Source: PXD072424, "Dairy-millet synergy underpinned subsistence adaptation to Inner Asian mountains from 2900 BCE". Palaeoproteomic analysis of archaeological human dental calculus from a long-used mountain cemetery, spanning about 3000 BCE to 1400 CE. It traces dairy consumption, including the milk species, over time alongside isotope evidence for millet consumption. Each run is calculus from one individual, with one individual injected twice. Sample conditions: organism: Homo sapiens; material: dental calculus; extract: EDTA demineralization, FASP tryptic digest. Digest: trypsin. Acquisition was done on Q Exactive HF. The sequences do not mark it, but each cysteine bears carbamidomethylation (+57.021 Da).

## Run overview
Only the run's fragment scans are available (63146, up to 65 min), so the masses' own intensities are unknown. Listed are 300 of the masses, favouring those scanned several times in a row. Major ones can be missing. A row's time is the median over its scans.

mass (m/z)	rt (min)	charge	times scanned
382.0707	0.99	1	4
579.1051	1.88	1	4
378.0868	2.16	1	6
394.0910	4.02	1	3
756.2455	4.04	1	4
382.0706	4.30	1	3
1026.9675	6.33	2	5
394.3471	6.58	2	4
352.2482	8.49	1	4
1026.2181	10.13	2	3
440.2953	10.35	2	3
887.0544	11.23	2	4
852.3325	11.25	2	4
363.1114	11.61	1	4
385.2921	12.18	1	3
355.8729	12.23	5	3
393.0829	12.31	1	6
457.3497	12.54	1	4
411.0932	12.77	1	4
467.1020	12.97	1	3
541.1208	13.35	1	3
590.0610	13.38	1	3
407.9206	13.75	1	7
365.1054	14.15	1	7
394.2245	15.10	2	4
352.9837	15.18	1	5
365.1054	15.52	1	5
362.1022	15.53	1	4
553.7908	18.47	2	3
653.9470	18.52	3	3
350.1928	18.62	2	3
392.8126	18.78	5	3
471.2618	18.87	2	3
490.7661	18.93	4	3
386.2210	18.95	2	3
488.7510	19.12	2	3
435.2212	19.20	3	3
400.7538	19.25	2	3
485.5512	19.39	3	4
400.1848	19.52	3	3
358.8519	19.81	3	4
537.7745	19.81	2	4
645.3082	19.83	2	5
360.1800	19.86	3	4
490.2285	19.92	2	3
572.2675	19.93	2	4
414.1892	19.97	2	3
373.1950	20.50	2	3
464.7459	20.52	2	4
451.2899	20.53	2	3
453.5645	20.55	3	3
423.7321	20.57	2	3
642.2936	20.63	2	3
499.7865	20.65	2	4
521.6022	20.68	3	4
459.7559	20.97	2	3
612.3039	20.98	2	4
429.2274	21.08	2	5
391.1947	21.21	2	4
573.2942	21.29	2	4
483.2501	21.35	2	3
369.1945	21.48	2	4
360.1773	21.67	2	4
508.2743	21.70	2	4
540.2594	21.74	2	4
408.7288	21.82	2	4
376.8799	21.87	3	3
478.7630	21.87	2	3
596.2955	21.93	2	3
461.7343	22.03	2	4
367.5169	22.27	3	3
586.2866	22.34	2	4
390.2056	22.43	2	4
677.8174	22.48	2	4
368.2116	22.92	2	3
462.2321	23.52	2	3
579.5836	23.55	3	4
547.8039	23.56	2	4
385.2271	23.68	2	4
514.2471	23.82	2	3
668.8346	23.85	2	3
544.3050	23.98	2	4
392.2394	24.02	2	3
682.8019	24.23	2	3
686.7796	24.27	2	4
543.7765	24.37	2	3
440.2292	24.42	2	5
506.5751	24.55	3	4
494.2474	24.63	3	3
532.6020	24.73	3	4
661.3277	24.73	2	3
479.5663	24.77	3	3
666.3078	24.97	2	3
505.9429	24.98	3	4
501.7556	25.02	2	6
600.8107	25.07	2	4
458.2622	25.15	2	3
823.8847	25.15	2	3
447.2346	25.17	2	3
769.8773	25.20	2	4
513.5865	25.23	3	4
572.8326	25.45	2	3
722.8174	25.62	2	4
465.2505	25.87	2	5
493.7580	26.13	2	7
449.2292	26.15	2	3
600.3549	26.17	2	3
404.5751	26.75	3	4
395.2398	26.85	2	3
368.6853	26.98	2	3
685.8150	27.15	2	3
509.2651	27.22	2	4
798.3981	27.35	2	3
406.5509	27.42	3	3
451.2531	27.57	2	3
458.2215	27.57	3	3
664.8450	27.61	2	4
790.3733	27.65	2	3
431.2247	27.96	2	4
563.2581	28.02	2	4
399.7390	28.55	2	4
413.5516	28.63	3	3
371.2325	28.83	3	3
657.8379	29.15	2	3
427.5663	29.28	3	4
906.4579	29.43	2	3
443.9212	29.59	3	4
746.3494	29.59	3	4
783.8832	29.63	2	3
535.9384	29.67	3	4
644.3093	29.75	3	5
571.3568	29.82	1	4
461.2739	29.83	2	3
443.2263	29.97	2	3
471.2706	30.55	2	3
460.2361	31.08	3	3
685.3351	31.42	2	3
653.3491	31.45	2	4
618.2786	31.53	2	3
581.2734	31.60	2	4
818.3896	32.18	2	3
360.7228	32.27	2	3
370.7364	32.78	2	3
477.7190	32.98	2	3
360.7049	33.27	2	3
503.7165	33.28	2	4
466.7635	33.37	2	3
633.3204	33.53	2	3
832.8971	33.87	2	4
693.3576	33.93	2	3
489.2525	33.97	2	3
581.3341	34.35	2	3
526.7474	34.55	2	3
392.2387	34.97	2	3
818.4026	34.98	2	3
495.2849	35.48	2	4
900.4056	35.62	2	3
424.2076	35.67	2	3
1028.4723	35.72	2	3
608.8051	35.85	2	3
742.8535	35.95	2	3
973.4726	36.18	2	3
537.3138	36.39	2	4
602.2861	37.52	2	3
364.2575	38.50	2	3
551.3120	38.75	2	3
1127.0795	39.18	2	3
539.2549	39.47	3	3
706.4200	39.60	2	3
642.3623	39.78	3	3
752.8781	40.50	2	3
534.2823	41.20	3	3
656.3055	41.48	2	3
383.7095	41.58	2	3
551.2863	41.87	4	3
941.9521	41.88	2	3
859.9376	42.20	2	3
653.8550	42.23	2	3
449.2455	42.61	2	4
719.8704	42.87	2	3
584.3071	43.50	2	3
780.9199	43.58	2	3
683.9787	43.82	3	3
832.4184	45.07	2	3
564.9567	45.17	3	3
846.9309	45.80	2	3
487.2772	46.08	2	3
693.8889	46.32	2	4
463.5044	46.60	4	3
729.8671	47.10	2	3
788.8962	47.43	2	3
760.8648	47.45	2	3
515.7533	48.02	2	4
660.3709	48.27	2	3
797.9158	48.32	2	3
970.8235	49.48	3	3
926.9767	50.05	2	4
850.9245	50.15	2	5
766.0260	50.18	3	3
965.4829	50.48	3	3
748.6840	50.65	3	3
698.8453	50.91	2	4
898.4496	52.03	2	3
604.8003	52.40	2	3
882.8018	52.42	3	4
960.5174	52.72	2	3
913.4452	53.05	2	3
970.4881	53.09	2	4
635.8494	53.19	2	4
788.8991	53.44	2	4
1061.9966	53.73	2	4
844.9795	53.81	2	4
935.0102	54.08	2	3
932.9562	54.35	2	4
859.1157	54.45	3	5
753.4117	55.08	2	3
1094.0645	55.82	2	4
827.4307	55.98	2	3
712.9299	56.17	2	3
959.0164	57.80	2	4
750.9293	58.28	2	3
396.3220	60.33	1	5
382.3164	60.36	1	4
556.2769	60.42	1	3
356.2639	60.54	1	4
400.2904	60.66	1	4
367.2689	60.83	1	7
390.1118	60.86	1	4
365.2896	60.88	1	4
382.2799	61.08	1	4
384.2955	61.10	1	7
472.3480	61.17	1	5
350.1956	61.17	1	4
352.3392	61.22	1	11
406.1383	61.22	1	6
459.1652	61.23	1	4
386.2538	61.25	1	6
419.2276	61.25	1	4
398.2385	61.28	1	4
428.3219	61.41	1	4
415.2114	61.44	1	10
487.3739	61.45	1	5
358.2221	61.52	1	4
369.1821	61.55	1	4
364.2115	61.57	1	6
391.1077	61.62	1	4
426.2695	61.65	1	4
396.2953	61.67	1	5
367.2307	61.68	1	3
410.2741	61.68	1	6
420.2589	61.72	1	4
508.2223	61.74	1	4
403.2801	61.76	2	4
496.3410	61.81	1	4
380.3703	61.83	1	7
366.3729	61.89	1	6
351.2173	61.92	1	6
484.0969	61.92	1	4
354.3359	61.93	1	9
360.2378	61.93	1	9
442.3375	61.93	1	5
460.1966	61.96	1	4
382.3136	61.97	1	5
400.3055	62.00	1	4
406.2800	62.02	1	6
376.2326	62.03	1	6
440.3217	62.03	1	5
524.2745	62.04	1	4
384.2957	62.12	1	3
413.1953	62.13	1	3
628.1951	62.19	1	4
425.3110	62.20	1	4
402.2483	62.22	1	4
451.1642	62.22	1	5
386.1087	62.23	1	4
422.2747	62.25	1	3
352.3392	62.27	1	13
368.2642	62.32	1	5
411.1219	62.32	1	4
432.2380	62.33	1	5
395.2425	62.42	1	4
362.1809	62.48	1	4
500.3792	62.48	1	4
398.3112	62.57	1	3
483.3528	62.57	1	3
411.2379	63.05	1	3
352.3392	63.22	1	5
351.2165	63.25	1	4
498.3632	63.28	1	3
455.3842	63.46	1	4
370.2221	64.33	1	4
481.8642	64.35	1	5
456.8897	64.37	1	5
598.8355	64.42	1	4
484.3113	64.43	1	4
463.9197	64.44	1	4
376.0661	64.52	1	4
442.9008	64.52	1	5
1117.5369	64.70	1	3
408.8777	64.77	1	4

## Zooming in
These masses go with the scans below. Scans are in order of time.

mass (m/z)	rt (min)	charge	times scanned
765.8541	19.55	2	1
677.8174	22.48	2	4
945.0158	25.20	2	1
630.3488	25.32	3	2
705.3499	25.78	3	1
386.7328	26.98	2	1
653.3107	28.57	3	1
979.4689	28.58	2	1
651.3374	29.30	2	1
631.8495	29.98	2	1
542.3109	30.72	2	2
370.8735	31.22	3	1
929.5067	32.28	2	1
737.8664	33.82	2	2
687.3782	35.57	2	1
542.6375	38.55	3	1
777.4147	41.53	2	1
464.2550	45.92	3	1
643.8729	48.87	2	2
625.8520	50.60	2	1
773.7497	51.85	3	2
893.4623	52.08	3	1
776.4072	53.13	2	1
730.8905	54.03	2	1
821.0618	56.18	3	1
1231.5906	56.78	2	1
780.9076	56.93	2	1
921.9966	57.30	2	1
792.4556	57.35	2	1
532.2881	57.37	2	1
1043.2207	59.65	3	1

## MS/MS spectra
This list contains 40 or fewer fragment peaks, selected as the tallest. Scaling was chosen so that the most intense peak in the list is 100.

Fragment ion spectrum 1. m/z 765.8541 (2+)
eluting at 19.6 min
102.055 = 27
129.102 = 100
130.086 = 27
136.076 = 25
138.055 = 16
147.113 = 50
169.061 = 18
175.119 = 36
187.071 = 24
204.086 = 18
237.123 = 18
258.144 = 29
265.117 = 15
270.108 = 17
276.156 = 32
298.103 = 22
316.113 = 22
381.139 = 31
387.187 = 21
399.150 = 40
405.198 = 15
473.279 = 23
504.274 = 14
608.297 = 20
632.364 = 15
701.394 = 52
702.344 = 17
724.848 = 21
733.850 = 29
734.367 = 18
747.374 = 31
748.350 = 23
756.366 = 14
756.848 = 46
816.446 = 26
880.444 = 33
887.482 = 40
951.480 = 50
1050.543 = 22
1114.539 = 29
Leading candidate: EGETYATM(+15.99)KVEEK
Probability: 0.99
Competing matches: none in contention
Annotated peaks: y(1)-H2O = 129.10, y(1) = 147.11, y(8) = 951.48, parent-H2O^2 = 756.85, b(4)-H2O = 399.15, y(8)-CH4SO = 887.48, y(7) = 880.44, y(2) = 276.16, parent-CH4SO^2 = 733.85, y(2)-H2O = 258.14, y(9) = 1114.54, a(1) = 102.06, y(1)-NH3 = 130.09, y(7)-CH4SO = 816.45, Y immonium = 136.08, b(2) = 187.07, y(9)-CH4SO = 1050.54, b(3)-H2O = 298.10, b(3) = 316.11, y(3)-H2O = 387.19, y(10)^2 = 608.30, b(2)-H2O = 169.06, internal TY-CO = 237.12, y(3) = 405.20, y(5) = 632.36, internal TY = 265.12

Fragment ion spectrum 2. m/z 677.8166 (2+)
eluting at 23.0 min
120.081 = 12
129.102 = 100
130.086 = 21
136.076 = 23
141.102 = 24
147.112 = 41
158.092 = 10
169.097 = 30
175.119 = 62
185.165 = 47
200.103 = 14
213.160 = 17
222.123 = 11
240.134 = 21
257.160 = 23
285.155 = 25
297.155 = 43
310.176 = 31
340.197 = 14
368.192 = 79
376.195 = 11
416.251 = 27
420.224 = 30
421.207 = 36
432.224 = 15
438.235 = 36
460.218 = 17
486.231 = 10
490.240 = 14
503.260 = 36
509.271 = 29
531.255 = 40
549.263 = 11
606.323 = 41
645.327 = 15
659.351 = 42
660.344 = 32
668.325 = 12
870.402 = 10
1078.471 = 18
Leading candidate: LVTEDM(+15.99)VQEM(+15.99)K
Probability: 0.60
Competing matches: none in contention
Annotated peaks: y(1)-H2O = 129.10, a(2) = 185.17, y(1) = 147.11, y(1)-NH3 = 130.09, y(9)-CH4SO = 1078.47, b(2) = 213.16

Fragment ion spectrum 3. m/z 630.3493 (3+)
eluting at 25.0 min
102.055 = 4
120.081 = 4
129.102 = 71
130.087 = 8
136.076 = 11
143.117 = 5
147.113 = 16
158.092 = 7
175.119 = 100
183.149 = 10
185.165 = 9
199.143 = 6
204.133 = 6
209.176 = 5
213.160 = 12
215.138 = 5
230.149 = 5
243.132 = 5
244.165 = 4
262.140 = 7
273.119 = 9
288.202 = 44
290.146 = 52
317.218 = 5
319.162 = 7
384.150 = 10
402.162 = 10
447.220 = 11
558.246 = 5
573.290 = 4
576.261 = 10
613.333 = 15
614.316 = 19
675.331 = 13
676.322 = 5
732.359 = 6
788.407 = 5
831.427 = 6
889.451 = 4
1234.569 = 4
Leading candidate: KVVVTKDETTLVEGAGDK
Probability: 0.99
Competing matches: none in contention
Annotated peaks: y(1)-H2O = 129.10, y(1) = 147.11, y(7) = 675.33, y(5) = 447.22, y(6) = 576.26, y(1)-NH3 = 130.09, y(2) = 262.14, y(3) = 319.16, y(14)^2 = 732.36, y(16)^2 = 831.43, y(8) = 788.41, y(6)-H2O = 558.25, E immonium = 102.06, y(9) = 889.45, y(12) = 1234.57

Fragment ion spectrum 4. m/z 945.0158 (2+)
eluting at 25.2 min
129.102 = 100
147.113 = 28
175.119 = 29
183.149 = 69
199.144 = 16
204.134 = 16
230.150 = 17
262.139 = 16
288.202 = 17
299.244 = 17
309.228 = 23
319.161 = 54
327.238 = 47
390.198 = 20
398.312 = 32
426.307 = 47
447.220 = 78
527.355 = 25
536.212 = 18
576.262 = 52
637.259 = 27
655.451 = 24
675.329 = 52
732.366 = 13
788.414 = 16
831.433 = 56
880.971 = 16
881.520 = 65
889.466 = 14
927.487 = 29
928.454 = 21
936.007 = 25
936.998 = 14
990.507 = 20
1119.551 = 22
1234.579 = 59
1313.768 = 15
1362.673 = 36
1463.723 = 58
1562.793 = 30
Same neutral mass as scan 3, in a different charge state and at about the same time. The peaks in common include that scan's y(5), y(6), y(7), y(8), y(9), y(12), y(14)^2 and y(16)^2.
Leading candidate: KVVVTKDETTLVEGAGDK
Probability: 0.99
Competing matches: none in contention
Annotated peaks: y(1)-H2O = 129.10, y(5) = 447.22, y(12) = 1234.58, y(14) = 1463.72, y(16)^2 = 831.43, y(3) = 319.16, y(7) = 675.33, y(6) = 576.26, b(3) = 327.24, b(4) = 426.31, y(13) = 1362.67, a(4) = 398.31, y(15) = 1562.79, y(1) = 147.11, b(5) = 527.36, parent-H2O^2 = 936.01, b(6) = 655.45, b(3)-H2O = 309.23, y(11) = 1119.55, y(4) = 390.20, y(10) = 990.51, a(3) = 299.24, internal TK = 230.15, y(8) = 788.41, internal VV = 199.14, y(17)^2 = 880.97, y(2) = 262.14, b(12) = 1313.77, y(9) = 889.47, y(14)^2 = 732.37

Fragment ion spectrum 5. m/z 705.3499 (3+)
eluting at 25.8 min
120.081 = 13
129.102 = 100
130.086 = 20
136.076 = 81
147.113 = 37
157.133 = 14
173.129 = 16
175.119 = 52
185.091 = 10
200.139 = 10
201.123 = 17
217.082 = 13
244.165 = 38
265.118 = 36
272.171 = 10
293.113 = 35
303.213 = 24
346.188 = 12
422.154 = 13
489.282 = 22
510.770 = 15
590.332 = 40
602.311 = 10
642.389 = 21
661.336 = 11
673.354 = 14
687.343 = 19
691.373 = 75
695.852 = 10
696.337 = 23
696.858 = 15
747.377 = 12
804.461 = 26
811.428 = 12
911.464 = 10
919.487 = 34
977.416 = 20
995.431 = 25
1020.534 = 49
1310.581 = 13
Leading candidate: YEEAKGDTTVTDLTTGEKR
Probability: 0.99
Competing matches: none in contention
Annotated peaks: Y immonium = 136.08, y(6) = 691.37, y(1) = 175.12, y(9) = 1020.53, y(5) = 590.33, a(2) = 265.12, b(2) = 293.11, y(8) = 919.49, y(7) = 804.46, b(9) = 995.43, y(2) = 303.21, y(4) = 489.28, b(9)-H2O = 977.42, internal TV = 201.12, internal TV-CO = 173.13, y(9)^2 = 510.77, y(6)-H2O = 673.35, b(3) = 422.15, b(12) = 1310.58, internal DT = 217.08, y(14)^2 = 747.38, y(15)^2 = 811.43, y(6)^2 = 346.19, y(17)^2 = 911.46, y(11)-NH3^2 = 602.31, internal AK = 200.14

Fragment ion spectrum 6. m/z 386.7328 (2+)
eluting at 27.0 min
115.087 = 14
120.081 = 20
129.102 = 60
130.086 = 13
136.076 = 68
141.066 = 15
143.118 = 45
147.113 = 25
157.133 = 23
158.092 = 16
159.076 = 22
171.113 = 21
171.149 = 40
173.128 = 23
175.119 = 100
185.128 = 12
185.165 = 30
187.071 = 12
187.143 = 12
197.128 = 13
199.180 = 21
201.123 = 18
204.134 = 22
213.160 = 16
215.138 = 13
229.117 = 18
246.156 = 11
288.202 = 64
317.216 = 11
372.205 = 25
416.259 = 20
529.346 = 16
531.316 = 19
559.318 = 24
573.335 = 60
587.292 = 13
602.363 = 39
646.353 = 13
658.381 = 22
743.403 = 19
Leading candidate: AN(+0.98)GVLIGK
Probability: 0.65
Competing matches: none in contention
Annotated peaks: y(1)-H2O = 129.10, y(1) = 147.11, a(2) = 159.08, y(2) = 204.13, y(1)-NH3 = 130.09, b(2) = 187.07, y(3) = 317.22

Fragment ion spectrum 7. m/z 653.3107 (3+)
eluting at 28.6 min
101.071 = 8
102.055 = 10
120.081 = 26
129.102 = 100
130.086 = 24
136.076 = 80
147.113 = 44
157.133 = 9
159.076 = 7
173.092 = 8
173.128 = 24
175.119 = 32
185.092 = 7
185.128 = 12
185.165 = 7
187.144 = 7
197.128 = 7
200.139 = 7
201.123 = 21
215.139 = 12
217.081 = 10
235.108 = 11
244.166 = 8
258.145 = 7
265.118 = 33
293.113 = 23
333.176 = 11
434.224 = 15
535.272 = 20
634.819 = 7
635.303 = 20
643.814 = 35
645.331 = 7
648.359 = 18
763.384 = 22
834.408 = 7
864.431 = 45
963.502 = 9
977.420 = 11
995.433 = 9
Against scan 5, this peptide measures about 156.12 Da lighter. The peaks in common include that scan's b(2) and b(9). Shifted by that mass: that scan's y(5) to 434.22 (y(4) here), y(7) to 648.36 (y(6) here), y(8) to 763.38 (y(7) here), y(9) to 864.43 (y(8) here).
Leading candidate: YEEAKGDTTVTDLTTGEK
Probability: 0.99
Competing matches: none in contention
Annotated peaks: y(1)-H2O = 129.10, Y immonium = 136.08, y(8) = 864.43, y(1) = 147.11, a(2) = 265.12, internal TV-CO = 173.13, y(1)-NH3 = 130.09, b(2) = 293.11, y(7) = 763.38, internal TV = 201.12, y(5) = 535.27, y(6) = 648.36, y(4) = 434.22, internal LT = 215.14, y(3) = 333.18, b(9)-H2O = 977.42, E immonium = 102.06, internal DT = 217.08, y(9) = 963.50, b(9) = 995.43, internal LT-CO = 187.14, internal AK = 200.14, internal TG = 159.08, y(2)-H2O = 258.15, internal LT-H2O = 197.13

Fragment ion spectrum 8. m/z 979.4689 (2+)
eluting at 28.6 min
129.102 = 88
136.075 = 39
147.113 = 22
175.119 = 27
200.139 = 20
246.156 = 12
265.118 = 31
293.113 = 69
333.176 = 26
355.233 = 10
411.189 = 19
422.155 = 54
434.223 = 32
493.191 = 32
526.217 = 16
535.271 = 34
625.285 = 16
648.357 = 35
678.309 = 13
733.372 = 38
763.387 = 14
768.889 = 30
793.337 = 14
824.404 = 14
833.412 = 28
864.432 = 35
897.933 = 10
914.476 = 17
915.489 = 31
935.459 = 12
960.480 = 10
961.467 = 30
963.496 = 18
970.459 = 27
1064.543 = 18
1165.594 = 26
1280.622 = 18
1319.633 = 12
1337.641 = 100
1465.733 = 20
The same neutral mass as scan 7, in a different charge state and at about the same time. The peaks in common include that scan's y(1), y(3), y(4), y(5), y(6), y(7), y(8) and y(9).
Leading candidate: YEEAKGDTTVTDLTTGEK
Probability: 0.99
Competing matches: none in contention
Annotated peaks: y(13) = 1337.64, y(1)-H2O = 129.10, b(2) = 293.11, b(3) = 422.16, Y immonium = 136.08, y(14)^2 = 733.37, y(6) = 648.36, y(8) = 864.43, y(5) = 535.27, y(4) = 434.22, b(4) = 493.19, a(2) = 265.12, y(15)^2 = 768.89, y(16)^2 = 833.41, parent-H2O^2 = 970.46, y(11) = 1165.59, y(3) = 333.18, y(1) = 147.11, y(14) = 1465.73, internal AK = 200.14, y(10) = 1064.54, y(12) = 1280.62, y(9) = 963.50, y(7) = 763.39, b(7) = 793.34, y(16)-H2O^2 = 824.40, b(6) = 678.31, y(13)-H2O = 1319.63, y(17)^2 = 897.93

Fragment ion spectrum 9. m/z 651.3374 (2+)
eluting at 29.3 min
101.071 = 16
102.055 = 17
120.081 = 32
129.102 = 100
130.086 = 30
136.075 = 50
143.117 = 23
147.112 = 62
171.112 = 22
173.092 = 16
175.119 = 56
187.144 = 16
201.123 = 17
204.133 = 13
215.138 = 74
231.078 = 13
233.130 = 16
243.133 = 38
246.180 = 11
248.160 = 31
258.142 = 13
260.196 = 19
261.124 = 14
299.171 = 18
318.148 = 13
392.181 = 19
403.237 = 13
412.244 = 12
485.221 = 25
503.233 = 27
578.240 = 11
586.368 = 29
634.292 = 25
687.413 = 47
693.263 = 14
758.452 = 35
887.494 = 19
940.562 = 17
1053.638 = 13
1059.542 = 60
Leading candidate: LADDEATGAAIVR
Probability: 0.90
Competing matches: none in contention
Annotated peaks: y(1) = 175.12, y(7) = 687.41, y(8) = 758.45, y(6) = 586.37, y(9) = 887.49, E immonium = 102.06

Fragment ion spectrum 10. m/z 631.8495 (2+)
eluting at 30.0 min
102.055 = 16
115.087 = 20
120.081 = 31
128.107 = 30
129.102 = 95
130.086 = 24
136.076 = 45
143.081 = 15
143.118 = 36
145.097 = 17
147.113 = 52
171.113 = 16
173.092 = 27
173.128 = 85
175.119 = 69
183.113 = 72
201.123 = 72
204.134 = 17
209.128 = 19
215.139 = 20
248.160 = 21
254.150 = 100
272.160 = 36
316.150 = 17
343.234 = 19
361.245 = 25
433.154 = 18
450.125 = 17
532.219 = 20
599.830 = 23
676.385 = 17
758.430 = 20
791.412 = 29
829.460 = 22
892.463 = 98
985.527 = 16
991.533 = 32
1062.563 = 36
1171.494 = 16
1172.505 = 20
Leading candidate: VTAVTDTDVITK
Probability: 0.99
Competing matches: none in contention
Annotated peaks: b(3)-H2O = 254.15, y(8) = 892.46, y(1)-H2O = 129.10, a(2) = 173.13, b(2)-H2O = 183.11, b(2) = 201.12, y(1) = 147.11, y(10) = 1062.56, b(3) = 272.16, internal AV-CO = 143.12, y(9) = 991.53, y(7) = 791.41, internal TA = 173.09, y(3) = 361.25, y(1)-NH3 = 130.09, y(2) = 248.16, internal IT = 215.14, y(3)-H2O = 343.23, internal TDTD = 433.15, internal VTD = 316.15, internal TA-CO = 145.10, y(6) = 676.39, internal AV = 171.11

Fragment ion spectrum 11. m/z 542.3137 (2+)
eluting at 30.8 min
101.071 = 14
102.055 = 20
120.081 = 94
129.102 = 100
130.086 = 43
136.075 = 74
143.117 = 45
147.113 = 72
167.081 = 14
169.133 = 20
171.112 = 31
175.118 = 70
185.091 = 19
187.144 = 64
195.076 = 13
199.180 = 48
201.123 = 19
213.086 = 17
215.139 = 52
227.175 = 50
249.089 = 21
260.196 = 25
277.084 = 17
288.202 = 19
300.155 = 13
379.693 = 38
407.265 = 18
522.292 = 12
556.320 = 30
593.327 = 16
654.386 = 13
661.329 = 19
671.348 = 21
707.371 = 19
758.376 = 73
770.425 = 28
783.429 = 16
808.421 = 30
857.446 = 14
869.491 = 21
Leading candidate: TLVVN(+0.98)GVPQR
Probability: 0.98
Competing matches: none in contention
Annotated peaks: y(1) = 175.12, a(2) = 187.14, b(2) = 215.14, y(5) = 556.32, y(7) = 770.43, y(6) = 671.35, y(8) = 869.49, Q immonium = 101.07

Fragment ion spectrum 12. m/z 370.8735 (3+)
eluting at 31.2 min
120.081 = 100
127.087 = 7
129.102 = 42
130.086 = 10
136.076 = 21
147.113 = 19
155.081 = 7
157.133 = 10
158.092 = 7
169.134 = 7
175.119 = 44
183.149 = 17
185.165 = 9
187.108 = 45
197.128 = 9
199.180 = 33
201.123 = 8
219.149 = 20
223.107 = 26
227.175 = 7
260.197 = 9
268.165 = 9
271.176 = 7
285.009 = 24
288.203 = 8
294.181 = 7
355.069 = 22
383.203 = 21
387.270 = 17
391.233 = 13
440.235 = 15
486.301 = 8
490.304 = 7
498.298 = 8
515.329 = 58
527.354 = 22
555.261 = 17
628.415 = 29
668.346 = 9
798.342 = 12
Leading candidate: FVVPIDHAGR
Probability: 0.99
Competing matches: none in contention
Annotated peaks: F immonium = 120.08, y(1) = 175.12, y(7)^2 = 383.20, a(2) = 219.15, y(5) = 555.26, y(4) = 440.24, y(6) = 668.35, y(1)-NH3 = 158.09

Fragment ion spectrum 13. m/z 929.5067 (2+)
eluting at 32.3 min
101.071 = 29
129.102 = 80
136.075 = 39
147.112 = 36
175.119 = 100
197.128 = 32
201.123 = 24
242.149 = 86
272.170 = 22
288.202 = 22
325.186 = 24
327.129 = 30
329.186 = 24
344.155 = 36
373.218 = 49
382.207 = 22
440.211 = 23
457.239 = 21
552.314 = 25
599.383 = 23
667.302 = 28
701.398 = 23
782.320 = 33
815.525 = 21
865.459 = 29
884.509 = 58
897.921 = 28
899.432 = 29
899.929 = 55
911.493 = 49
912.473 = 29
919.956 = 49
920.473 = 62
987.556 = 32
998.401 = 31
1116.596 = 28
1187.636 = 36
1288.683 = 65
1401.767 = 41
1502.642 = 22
Leading candidate: QSQILTAEGDKQSAILR
Probability: 0.99
Competing matches: none in contention
Annotated peaks: y(1) = 175.12, y(12) = 1288.68, y(13) = 1401.77, y(11) = 1187.64, b(3) = 344.16, y(9) = 987.56, b(3)-NH3 = 327.13, a(1) = 101.07, y(10) = 1116.60, b(5)-H2O = 552.31, b(4)-NH3 = 440.21, y(2) = 288.20, b(4) = 457.24

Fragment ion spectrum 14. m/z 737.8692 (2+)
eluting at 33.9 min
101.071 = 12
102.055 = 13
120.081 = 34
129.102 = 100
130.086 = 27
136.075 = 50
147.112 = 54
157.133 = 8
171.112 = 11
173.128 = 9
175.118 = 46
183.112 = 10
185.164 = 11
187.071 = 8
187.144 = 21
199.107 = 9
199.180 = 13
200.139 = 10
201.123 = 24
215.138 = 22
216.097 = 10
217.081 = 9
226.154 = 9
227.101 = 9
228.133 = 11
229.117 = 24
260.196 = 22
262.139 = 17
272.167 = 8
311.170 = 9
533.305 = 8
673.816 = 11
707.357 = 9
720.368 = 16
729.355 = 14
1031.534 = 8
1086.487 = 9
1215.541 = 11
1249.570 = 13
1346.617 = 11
Leading candidate: KPGGGFYTYDELK
Probability: 0.99
Competing matches: none in contention
Annotated peaks: y(1)-H2O = 129.10, y(1) = 147.11, Y immonium = 136.08, F immonium = 120.08, y(1)-NH3 = 130.09, y(2) = 260.20, parent-NH3^2 = 729.36, E immonium = 102.06, y(11) = 1249.57, y(12) = 1346.62, y(12)^2 = 673.82, b(2) = 226.15, b(10) = 1086.49

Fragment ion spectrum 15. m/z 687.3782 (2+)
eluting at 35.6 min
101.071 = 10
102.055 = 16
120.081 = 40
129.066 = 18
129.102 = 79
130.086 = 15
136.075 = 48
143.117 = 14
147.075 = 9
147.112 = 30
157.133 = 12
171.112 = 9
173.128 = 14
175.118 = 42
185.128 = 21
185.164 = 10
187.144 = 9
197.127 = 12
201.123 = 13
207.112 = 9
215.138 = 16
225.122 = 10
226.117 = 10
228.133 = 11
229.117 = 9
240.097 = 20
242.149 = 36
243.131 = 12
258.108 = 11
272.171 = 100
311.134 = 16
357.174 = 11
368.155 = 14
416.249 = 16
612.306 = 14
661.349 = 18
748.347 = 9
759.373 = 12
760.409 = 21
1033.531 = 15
Leading candidate: IAGVCLVGSTPTAK
Probability: 0.99
Competing matches: none in contention
Annotated peaks: y(1)-H2O = 129.10, b(3) = 242.15, y(1) = 147.11, b(2) = 185.13, y(7) = 661.35, y(4) = 416.25, y(10) = 1033.53, y(1)-NH3 = 130.09, y(2)-NH3 = 201.12, a(2) = 157.13, internal AGV = 228.13

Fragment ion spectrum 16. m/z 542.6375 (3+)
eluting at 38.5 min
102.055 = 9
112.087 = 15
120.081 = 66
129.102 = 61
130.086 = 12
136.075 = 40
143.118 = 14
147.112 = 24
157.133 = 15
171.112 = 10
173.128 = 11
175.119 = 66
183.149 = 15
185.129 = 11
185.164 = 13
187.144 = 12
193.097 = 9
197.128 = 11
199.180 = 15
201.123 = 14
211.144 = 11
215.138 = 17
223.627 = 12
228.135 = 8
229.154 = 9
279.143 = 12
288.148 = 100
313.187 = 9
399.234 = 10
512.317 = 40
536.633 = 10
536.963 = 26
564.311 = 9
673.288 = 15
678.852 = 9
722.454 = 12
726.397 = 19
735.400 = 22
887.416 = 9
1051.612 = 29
Leading candidate: RLELPLTLDERDR
Probability: 0.99
Competing matches: none in contention
Annotated peaks: y(4)^2 = 288.15, y(1) = 175.12, b(4) = 512.32, b(9) = 1051.61, parent-NH3^3 = 536.96, y(12)^2 = 735.40, b(12)^2 = 726.40, internal LT = 215.14, R-NH3 immonium = 112.09, internal LP-CO = 183.15, y(5)-NH3 = 673.29, y(3)^2 = 223.63, internal LT-CO = 187.14, y(4)-H2O^2 = 279.14, b(6) = 722.45, internal LP = 211.14, internal LT-H2O = 197.13, parent-H2O^3 = 536.63, b(3) = 399.23, E immonium = 102.06, y(7)-NH3 = 887.42, y(11)^2 = 678.85

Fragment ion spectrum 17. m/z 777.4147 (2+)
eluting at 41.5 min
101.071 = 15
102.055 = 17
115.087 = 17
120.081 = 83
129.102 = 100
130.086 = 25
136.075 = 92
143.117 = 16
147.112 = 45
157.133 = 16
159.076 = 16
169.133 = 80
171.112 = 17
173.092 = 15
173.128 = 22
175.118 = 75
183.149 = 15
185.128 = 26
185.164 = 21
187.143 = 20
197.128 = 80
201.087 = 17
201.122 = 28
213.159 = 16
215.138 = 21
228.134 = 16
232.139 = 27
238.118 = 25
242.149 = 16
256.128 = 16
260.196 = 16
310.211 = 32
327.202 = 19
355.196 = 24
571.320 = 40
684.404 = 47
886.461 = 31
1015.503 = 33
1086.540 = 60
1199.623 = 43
Leading candidate: ASPVLAESDLPIEGR
Probability: 0.99
Competing matches: none in contention
Annotated peaks: y(1) = 175.12, y(10) = 1086.54, y(6) = 684.40, y(11) = 1199.62, y(5) = 571.32, y(9) = 1015.50, internal PVL = 310.21, y(8) = 886.46, y(2) = 232.14, b(3)-H2O = 238.12, b(4) = 355.20, a(4) = 327.20, E immonium = 102.06, b(2) = 159.08, b(3) = 256.13, a(3) = 228.13

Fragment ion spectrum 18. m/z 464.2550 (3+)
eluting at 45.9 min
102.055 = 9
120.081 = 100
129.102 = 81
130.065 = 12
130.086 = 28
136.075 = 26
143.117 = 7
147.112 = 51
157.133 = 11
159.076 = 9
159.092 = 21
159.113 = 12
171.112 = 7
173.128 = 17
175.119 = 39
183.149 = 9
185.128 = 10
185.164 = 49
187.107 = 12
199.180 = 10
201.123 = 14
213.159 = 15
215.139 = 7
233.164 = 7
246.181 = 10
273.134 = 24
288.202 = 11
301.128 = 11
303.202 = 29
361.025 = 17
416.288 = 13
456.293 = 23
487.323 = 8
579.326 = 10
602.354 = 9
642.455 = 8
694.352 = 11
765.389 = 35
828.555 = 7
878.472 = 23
Leading candidate: IVNWLADEFKR
Probability: 0.99
Competing matches: none in contention
Annotated peaks: F immonium = 120.08, a(2) = 185.16, y(1) = 175.12, y(6) = 765.39, y(7) = 878.47, W immonium = 159.09, b(2) = 213.16, y(5) = 694.35, y(4) = 579.33, E immonium = 102.06

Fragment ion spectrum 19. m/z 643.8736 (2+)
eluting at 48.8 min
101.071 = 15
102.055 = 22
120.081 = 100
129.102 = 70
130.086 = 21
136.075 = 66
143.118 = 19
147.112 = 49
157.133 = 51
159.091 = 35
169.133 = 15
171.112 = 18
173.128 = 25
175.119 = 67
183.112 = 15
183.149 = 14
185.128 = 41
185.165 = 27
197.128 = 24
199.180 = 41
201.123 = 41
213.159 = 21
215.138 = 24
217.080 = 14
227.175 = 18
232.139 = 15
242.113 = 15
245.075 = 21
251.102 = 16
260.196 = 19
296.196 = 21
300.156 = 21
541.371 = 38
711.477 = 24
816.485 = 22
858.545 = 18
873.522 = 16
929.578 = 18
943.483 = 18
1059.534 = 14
Leading candidate: IADEFGLPVVVK
Probability: 0.99
Competing matches: none in contention
Annotated peaks: F immonium = 120.08, y(1)-H2O = 129.10, a(2) = 157.13, y(1) = 147.11, b(2) = 185.13, y(5) = 541.37, y(7) = 711.48, E immonium = 102.06, y(1)-NH3 = 130.09, b(3) = 300.16, internal PVV = 296.20, y(8) = 858.55

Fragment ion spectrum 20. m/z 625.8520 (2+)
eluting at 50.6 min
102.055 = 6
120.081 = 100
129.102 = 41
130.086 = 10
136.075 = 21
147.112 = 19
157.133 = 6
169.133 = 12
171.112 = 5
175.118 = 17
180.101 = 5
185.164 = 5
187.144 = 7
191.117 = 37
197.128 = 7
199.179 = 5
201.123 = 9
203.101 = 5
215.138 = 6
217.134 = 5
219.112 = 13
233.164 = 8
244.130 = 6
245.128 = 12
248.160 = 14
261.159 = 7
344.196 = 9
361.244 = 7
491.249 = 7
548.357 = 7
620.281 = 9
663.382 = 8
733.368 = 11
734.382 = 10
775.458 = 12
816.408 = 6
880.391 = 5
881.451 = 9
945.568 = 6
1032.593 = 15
Leading candidate: AFSGLSDVLTIK
Probability: 0.90
Competing matches: none in contention
Annotated peaks: F immonium = 120.08, y(1)-H2O = 129.10, a(2) = 191.12, y(1) = 147.11, y(10) = 1032.59, b(2) = 219.11, y(7) = 775.46, y(1)-NH3 = 130.09, internal LS = 201.12, internal LT-H2O = 197.13, y(3) = 361.24, internal LT-CO = 187.14, internal LT = 215.14, y(9) = 945.57, internal GL = 171.11

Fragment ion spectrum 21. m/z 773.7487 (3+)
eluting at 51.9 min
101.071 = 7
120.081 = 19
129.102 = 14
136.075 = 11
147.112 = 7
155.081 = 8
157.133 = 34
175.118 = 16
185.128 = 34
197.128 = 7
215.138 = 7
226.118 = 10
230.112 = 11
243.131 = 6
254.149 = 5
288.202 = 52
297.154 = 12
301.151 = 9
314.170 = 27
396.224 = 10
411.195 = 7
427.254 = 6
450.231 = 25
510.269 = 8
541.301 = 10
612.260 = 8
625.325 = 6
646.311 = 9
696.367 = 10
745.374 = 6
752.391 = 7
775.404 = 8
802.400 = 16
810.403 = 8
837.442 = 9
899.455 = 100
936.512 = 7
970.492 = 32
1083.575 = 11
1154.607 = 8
Leading candidate: ISGWVAQIDLALDGIRYADSR
Probability: 0.40
Competing matches: ALQAQRGAGLAPVMGQPLRDGGR, probability 0.10
More than one sequence is compatible with the scan.
Annotated peaks under the best match: b(9) = 970.49, y(1) = 175.12, Y immonium = 136.08, b(10) = 1083.58, b(8)-H2O = 837.44, b(11) = 1154.61, b(17)^2 = 936.51, Q immonium = 101.07

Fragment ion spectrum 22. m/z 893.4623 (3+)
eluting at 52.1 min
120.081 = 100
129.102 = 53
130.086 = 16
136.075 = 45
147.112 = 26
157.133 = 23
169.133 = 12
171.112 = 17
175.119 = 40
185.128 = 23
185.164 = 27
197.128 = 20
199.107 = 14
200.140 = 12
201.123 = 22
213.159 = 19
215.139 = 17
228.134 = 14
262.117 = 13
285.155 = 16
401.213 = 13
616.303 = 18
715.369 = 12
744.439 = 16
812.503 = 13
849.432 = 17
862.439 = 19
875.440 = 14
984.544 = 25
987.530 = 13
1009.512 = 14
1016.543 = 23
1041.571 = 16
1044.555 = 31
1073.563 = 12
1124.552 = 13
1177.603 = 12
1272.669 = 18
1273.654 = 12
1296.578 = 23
Leading candidate: ALTDKIGDKVQIVGDDFFVTNPER via the M+1 peak
Probability: 0.60
Competing matches: ALTDKIGDKVQ(+0.98)IVGDDFFVTNPER, probability 0.30
Either deamidation, or the instrument picked a heavier isotope.
Annotated peaks under the best match: F immonium = 120.08, y(1) = 175.12, a(2) = 157.13, b(2) = 185.13, y(11) = 1296.58, y(7) = 862.44, y(5) = 616.30, y(8) = 1009.51, y(3) = 401.21, y(9) = 1124.55, y(6) = 715.37, b(20)-NH3^2 = 1073.56

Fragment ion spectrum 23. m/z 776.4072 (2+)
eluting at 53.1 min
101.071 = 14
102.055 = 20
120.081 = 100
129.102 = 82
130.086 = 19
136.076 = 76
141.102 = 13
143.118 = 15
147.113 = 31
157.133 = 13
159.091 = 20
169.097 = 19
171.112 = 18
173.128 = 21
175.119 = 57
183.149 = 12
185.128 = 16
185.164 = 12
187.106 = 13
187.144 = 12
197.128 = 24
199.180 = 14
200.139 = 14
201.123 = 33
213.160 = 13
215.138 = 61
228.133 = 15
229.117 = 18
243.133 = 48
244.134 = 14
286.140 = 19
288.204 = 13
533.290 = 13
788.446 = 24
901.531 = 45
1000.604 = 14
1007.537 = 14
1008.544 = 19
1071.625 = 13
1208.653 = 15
Leading candidate: SGGYDAVLCLGAVIR via the M+1 peak
Probability: 0.90
Competing matches: none in contention
Annotated peaks: Y immonium = 136.08, y(1) = 175.12, y(8) = 901.53, y(7) = 788.45, internal DAV = 286.14, internal GAV = 228.13, y(9) = 1000.60, y(2) = 288.20, y(10) = 1071.63

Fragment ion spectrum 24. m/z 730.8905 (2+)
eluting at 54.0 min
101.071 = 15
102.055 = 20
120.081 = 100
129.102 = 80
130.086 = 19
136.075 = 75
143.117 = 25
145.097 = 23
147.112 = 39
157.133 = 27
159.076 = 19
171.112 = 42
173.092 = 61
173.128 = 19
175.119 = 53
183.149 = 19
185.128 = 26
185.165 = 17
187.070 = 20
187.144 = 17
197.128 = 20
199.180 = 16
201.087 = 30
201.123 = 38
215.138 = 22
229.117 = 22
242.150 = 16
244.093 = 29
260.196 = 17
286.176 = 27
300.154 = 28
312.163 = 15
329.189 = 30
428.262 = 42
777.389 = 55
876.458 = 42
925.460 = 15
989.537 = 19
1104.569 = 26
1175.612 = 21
Leading candidate: TALADLVFSDVPGR
Probability: 0.99
Competing matches: none in contention
Annotated peaks: F immonium = 120.08, b(2) = 173.09, y(7) = 777.39, y(1) = 175.12, y(4) = 428.26, y(8) = 876.46, internal DL-CO = 201.12, y(3) = 329.19, internal LAD = 300.15, internal AL-CO = 157.13, b(3) = 286.18, y(10) = 1104.57, internal AL = 185.13, a(2) = 145.10, internal DL = 229.12, y(11) = 1175.61, internal AD = 187.07, internal VP = 197.13, internal AD-CO = 159.08, y(9) = 989.54, y(3)-NH3 = 312.16

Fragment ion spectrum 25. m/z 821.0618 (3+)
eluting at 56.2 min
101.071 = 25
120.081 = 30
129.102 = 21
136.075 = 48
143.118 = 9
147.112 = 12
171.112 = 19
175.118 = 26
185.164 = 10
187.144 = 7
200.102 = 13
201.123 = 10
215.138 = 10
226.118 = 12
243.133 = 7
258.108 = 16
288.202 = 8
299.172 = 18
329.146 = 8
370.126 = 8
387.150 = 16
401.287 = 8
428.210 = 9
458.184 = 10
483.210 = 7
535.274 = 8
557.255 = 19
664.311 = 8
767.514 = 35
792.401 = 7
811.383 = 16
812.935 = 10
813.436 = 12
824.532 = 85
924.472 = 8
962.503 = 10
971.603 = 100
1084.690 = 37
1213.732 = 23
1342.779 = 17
Leading candidate: VSPQSVLADYQYDALFESATEK
Probability: 0.60
Competing matches: none in contention
Annotated peaks: Y immonium = 136.08, F immonium = 120.08, Q immonium = 101.07, y(1)-H2O = 129.10, y(7) = 811.38, y(1) = 147.11, y(8) = 924.47, y(5) = 535.27, y(6) = 664.31

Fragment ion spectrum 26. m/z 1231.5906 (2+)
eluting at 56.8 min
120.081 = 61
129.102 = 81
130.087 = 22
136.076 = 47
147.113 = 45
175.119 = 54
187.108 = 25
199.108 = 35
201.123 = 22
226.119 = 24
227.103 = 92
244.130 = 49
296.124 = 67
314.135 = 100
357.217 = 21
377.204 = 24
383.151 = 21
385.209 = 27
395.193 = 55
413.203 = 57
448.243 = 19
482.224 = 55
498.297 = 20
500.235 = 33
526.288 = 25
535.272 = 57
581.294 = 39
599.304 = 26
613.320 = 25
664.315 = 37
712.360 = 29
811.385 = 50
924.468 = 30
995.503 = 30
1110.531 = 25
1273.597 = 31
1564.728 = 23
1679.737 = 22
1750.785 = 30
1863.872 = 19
Leading candidate: VSPQ(+0.98)SVLADYQYDALFESATEK
Probability: 0.95
Competing matches: none in contention
Annotated peaks: internal SPQ(+0.98) = 314.14, internal PQ(+0.98) = 227.10, y(1)-H2O = 129.10, internal SPQ(+0.98)-H2O = 296.12, F immonium = 120.08, b(4) = 413.20, y(5) = 535.27, b(4)-H2O = 395.19, b(5)-H2O = 482.22, y(7) = 811.39, Y immonium = 136.08, y(1) = 147.11, b(6)-H2O = 581.29, y(6) = 664.32, internal PQ(+0.98)-CO = 199.11, b(5) = 500.24, y(11) = 1273.60, y(15) = 1750.79, y(8) = 924.47, y(9) = 995.50, a(4) = 385.21, b(6) = 599.30, b(2) = 187.11, internal PQ(+0.98)SVL = 526.29, y(10) = 1110.53, y(3) = 377.20, y(13) = 1564.73, y(1)-NH3 = 130.09, y(14) = 1679.74, y(16) = 1863.87, y(4) = 448.24

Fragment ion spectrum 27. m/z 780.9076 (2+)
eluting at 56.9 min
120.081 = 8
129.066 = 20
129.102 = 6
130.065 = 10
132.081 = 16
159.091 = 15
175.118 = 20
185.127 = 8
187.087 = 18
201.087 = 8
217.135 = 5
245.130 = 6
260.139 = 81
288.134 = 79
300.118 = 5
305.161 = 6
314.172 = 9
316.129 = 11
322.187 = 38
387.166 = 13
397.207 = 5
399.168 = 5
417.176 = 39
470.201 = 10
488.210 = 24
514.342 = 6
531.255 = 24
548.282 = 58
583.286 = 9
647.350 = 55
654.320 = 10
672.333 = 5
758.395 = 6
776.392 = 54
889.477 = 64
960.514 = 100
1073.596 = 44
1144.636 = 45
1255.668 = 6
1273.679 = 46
Leading candidate: TWEALALEVPEFR
Probability: 0.99
Competing matches: none in contention
Annotated peaks: y(8) = 960.51, a(2) = 260.14, b(2) = 288.13, y(7) = 889.48, y(4) = 548.28, y(5) = 647.35, y(6) = 776.39, y(11) = 1273.68, y(10) = 1144.64, y(9) = 1073.60, b(3) = 417.18, y(2) = 322.19, y(4)-NH3 = 531.26, b(4) = 488.21, y(1) = 175.12, W immonium = 159.09, internal WEA = 387.17, internal WE = 316.13, b(6)-H2O = 654.32, b(4)-H2O = 470.20, b(5)-H2O = 583.29, internal EAL = 314.17, internal EA = 201.09, F immonium = 120.08, internal AL = 185.13, y(11)-H2O = 1255.67, y(2)-NH3 = 305.16, b(6) = 672.33, b(3)-H2O = 399.17

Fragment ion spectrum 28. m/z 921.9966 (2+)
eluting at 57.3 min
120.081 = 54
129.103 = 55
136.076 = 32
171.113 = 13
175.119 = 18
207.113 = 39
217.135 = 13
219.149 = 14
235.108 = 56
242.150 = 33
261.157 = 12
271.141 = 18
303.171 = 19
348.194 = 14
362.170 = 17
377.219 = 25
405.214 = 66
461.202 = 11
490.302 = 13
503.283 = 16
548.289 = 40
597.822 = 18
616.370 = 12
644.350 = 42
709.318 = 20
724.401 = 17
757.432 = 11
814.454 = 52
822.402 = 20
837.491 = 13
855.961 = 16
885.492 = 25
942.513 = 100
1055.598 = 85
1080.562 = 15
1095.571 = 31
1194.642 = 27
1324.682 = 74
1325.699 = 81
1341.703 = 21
Leading candidate: AYIGIPFSETFILEGGK via the M+1 peak
Probability: 0.99
Competing matches: none in contention
Annotated peaks: y(12) = 1324.68, b(4) = 405.21, b(2) = 235.11, y(1)-H2O = 129.10, F immonium = 120.08, a(2) = 207.11, Y immonium = 136.08, a(4) = 377.22, internal PFSETF = 709.32, y(5) = 503.28, y(10) = 1080.56, b(3) = 348.19, y(3) = 261.16, y(6) = 616.37, internal PFSE = 461.20

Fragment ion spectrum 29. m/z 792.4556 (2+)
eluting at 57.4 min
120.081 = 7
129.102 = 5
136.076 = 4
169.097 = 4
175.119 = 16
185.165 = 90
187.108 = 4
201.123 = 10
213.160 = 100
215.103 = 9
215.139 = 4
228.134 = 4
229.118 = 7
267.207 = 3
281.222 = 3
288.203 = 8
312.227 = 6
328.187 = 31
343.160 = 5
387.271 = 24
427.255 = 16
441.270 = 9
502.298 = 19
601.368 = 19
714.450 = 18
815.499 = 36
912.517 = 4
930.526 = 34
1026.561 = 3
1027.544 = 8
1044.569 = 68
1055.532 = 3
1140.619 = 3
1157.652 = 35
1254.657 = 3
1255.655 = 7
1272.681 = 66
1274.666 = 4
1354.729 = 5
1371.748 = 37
Leading candidate: VLVDLNDTLVDVLR
Probability: 0.99
Competing matches: none in contention
Annotated peaks: b(2) = 213.16, a(2) = 185.17, y(9) = 1044.57, y(11) = 1272.68, y(12) = 1371.75, y(7) = 815.50, y(10) = 1157.65, y(8) = 930.53, internal LVD = 328.19, y(3) = 387.27, y(4) = 502.30, y(5) = 601.37, y(6) = 714.45, y(1) = 175.12, b(4) = 427.26, internal DL-CO = 201.12, internal VD = 215.10, internal LVDL = 441.27, y(9)-NH3 = 1027.54, y(2) = 288.20, y(11)-NH3 = 1255.66, internal DL = 229.12, b(3) = 312.23, y(12)-NH3 = 1354.73, internal DLN = 343.16, y(8)-H2O = 912.52, internal TL = 215.14, internal VD-CO = 187.11, internal LN = 228.13, y(10)-NH3 = 1140.62, y(9)-H2O = 1026.56

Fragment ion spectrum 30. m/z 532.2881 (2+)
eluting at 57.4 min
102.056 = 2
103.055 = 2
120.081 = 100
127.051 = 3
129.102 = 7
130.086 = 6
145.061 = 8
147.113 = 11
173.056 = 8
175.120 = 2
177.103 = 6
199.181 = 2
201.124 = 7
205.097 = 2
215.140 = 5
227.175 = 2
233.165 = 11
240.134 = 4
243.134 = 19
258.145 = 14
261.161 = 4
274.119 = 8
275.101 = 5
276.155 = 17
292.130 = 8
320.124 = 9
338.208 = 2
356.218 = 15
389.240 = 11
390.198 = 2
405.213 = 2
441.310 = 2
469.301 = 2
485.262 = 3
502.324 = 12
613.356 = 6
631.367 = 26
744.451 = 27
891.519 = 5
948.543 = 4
Leading candidate: N(+0.98)GFLELIEK
Probability: 0.99
Competing matches: none in contention
Annotated peaks: F immonium = 120.08, y(6) = 744.45, y(5) = 631.37, internal LE = 243.13, y(2) = 276.16, internal LEL = 356.22, y(2)-H2O = 258.15, y(4) = 502.32, y(1) = 147.11, y(3) = 389.24, internal FL-CO = 233.17, b(3) = 320.12, b(2) = 173.06, a(2) = 145.06, a(3) = 292.13, y(1)-H2O = 129.10, y(1)-NH3 = 130.09, y(5)-H2O = 613.36, internal GF-CO = 177.10, y(7) = 891.52, internal LE-CO = 215.14, internal FL = 261.16, y(8) = 948.54, internal ELIE = 485.26, internal LI = 227.18, internal LELI = 469.30, internal LI-CO = 199.18, internal LEL-H2O = 338.21, internal GF = 205.10, E immonium = 102.06

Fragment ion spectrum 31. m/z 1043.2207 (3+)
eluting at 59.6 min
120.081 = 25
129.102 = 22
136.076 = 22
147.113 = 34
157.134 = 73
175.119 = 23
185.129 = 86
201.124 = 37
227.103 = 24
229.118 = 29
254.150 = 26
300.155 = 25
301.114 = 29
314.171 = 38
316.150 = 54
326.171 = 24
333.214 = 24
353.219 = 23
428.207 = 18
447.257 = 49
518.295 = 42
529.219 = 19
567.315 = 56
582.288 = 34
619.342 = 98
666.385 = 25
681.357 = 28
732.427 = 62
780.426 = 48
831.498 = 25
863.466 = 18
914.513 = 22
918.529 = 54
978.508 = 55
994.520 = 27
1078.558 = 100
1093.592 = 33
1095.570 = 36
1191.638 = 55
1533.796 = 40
Leading candidate: AIEPGVVNDVVTVDLAGGDLLCSVITANSVK via the M+2 peak
Probability: 0.99
Competing matches: none in contention
Annotated peaks: y(10) = 1078.56, y(6) = 619.34, b(2) = 185.13, a(2) = 157.13, y(7) = 732.43, b(6) = 567.32, y(11) = 1191.64, y(9) = 918.53, internal TVD = 316.15, y(4) = 447.26, b(8) = 780.43, y(5) = 518.30, y(15) = 1533.80, b(3) = 314.17, internal VT = 201.12, y(1) = 147.11, internal PGVVND = 582.29, b(11) = 1093.59, internal DL = 229.12, internal AGGD = 301.11, b(10) = 994.52, internal PGV = 254.15, internal DLA = 300.16, b(7) = 666.39, y(8) = 831.50, internal EP = 227.10, y(3) = 333.21, internal PGVV = 353.22, y(1)-H2O = 129.10

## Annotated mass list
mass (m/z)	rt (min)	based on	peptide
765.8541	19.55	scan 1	EGETYATM(+15.99)KVEEK
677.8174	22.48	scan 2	LVTEDM(+15.99)VQEM(+15.99)K (uncertain)
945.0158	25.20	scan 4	KVVVTKDETTLVEGAGDK
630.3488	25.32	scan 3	KVVVTKDETTLVEGAGDK
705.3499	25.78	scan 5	YEEAKGDTTVTDLTTGEKR
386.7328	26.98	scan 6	AN(+0.98)GVLIGK (uncertain)
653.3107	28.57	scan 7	YEEAKGDTTVTDLTTGEK
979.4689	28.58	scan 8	YEEAKGDTTVTDLTTGEK
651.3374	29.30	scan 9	LADDEATGAAIVR
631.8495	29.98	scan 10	VTAVTDTDVITK
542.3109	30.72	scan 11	TLVVN(+0.98)GVPQR
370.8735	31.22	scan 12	FVVPIDHAGR
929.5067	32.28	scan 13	QSQILTAEGDKQSAILR
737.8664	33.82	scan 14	KPGGGFYTYDELK
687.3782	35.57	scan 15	IAGVCLVGSTPTAK
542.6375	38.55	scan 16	RLELPLTLDERDR
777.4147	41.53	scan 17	ASPVLAESDLPIEGR
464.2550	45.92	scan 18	IVNWLADEFKR
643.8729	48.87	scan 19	IADEFGLPVVVK
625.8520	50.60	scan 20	AFSGLSDVLTIK
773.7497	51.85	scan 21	ISGWVAQIDLALDGIRYADSR (only a guess)
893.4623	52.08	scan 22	ALTDKIGDKVQIVGDDFFVTNPER via the M+1 peak (uncertain)
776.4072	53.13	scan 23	SGGYDAVLCLGAVIR via the M+1 peak
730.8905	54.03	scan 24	TALADLVFSDVPGR
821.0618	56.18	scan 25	VSPQSVLADYQYDALFESATEK (uncertain)
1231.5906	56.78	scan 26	VSPQ(+0.98)SVLADYQYDALFESATEK
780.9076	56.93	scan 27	TWEALALEVPEFR
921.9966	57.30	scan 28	AYIGIPFSETFILEGGK via the M+1 peak
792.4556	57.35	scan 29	VLVDLNDTLVDVLR
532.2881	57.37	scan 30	N(+0.98)GFLELIEK
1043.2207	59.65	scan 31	AIEPGVVNDVVTVDLAGGDLLCSVITANSVK via the M+2 peak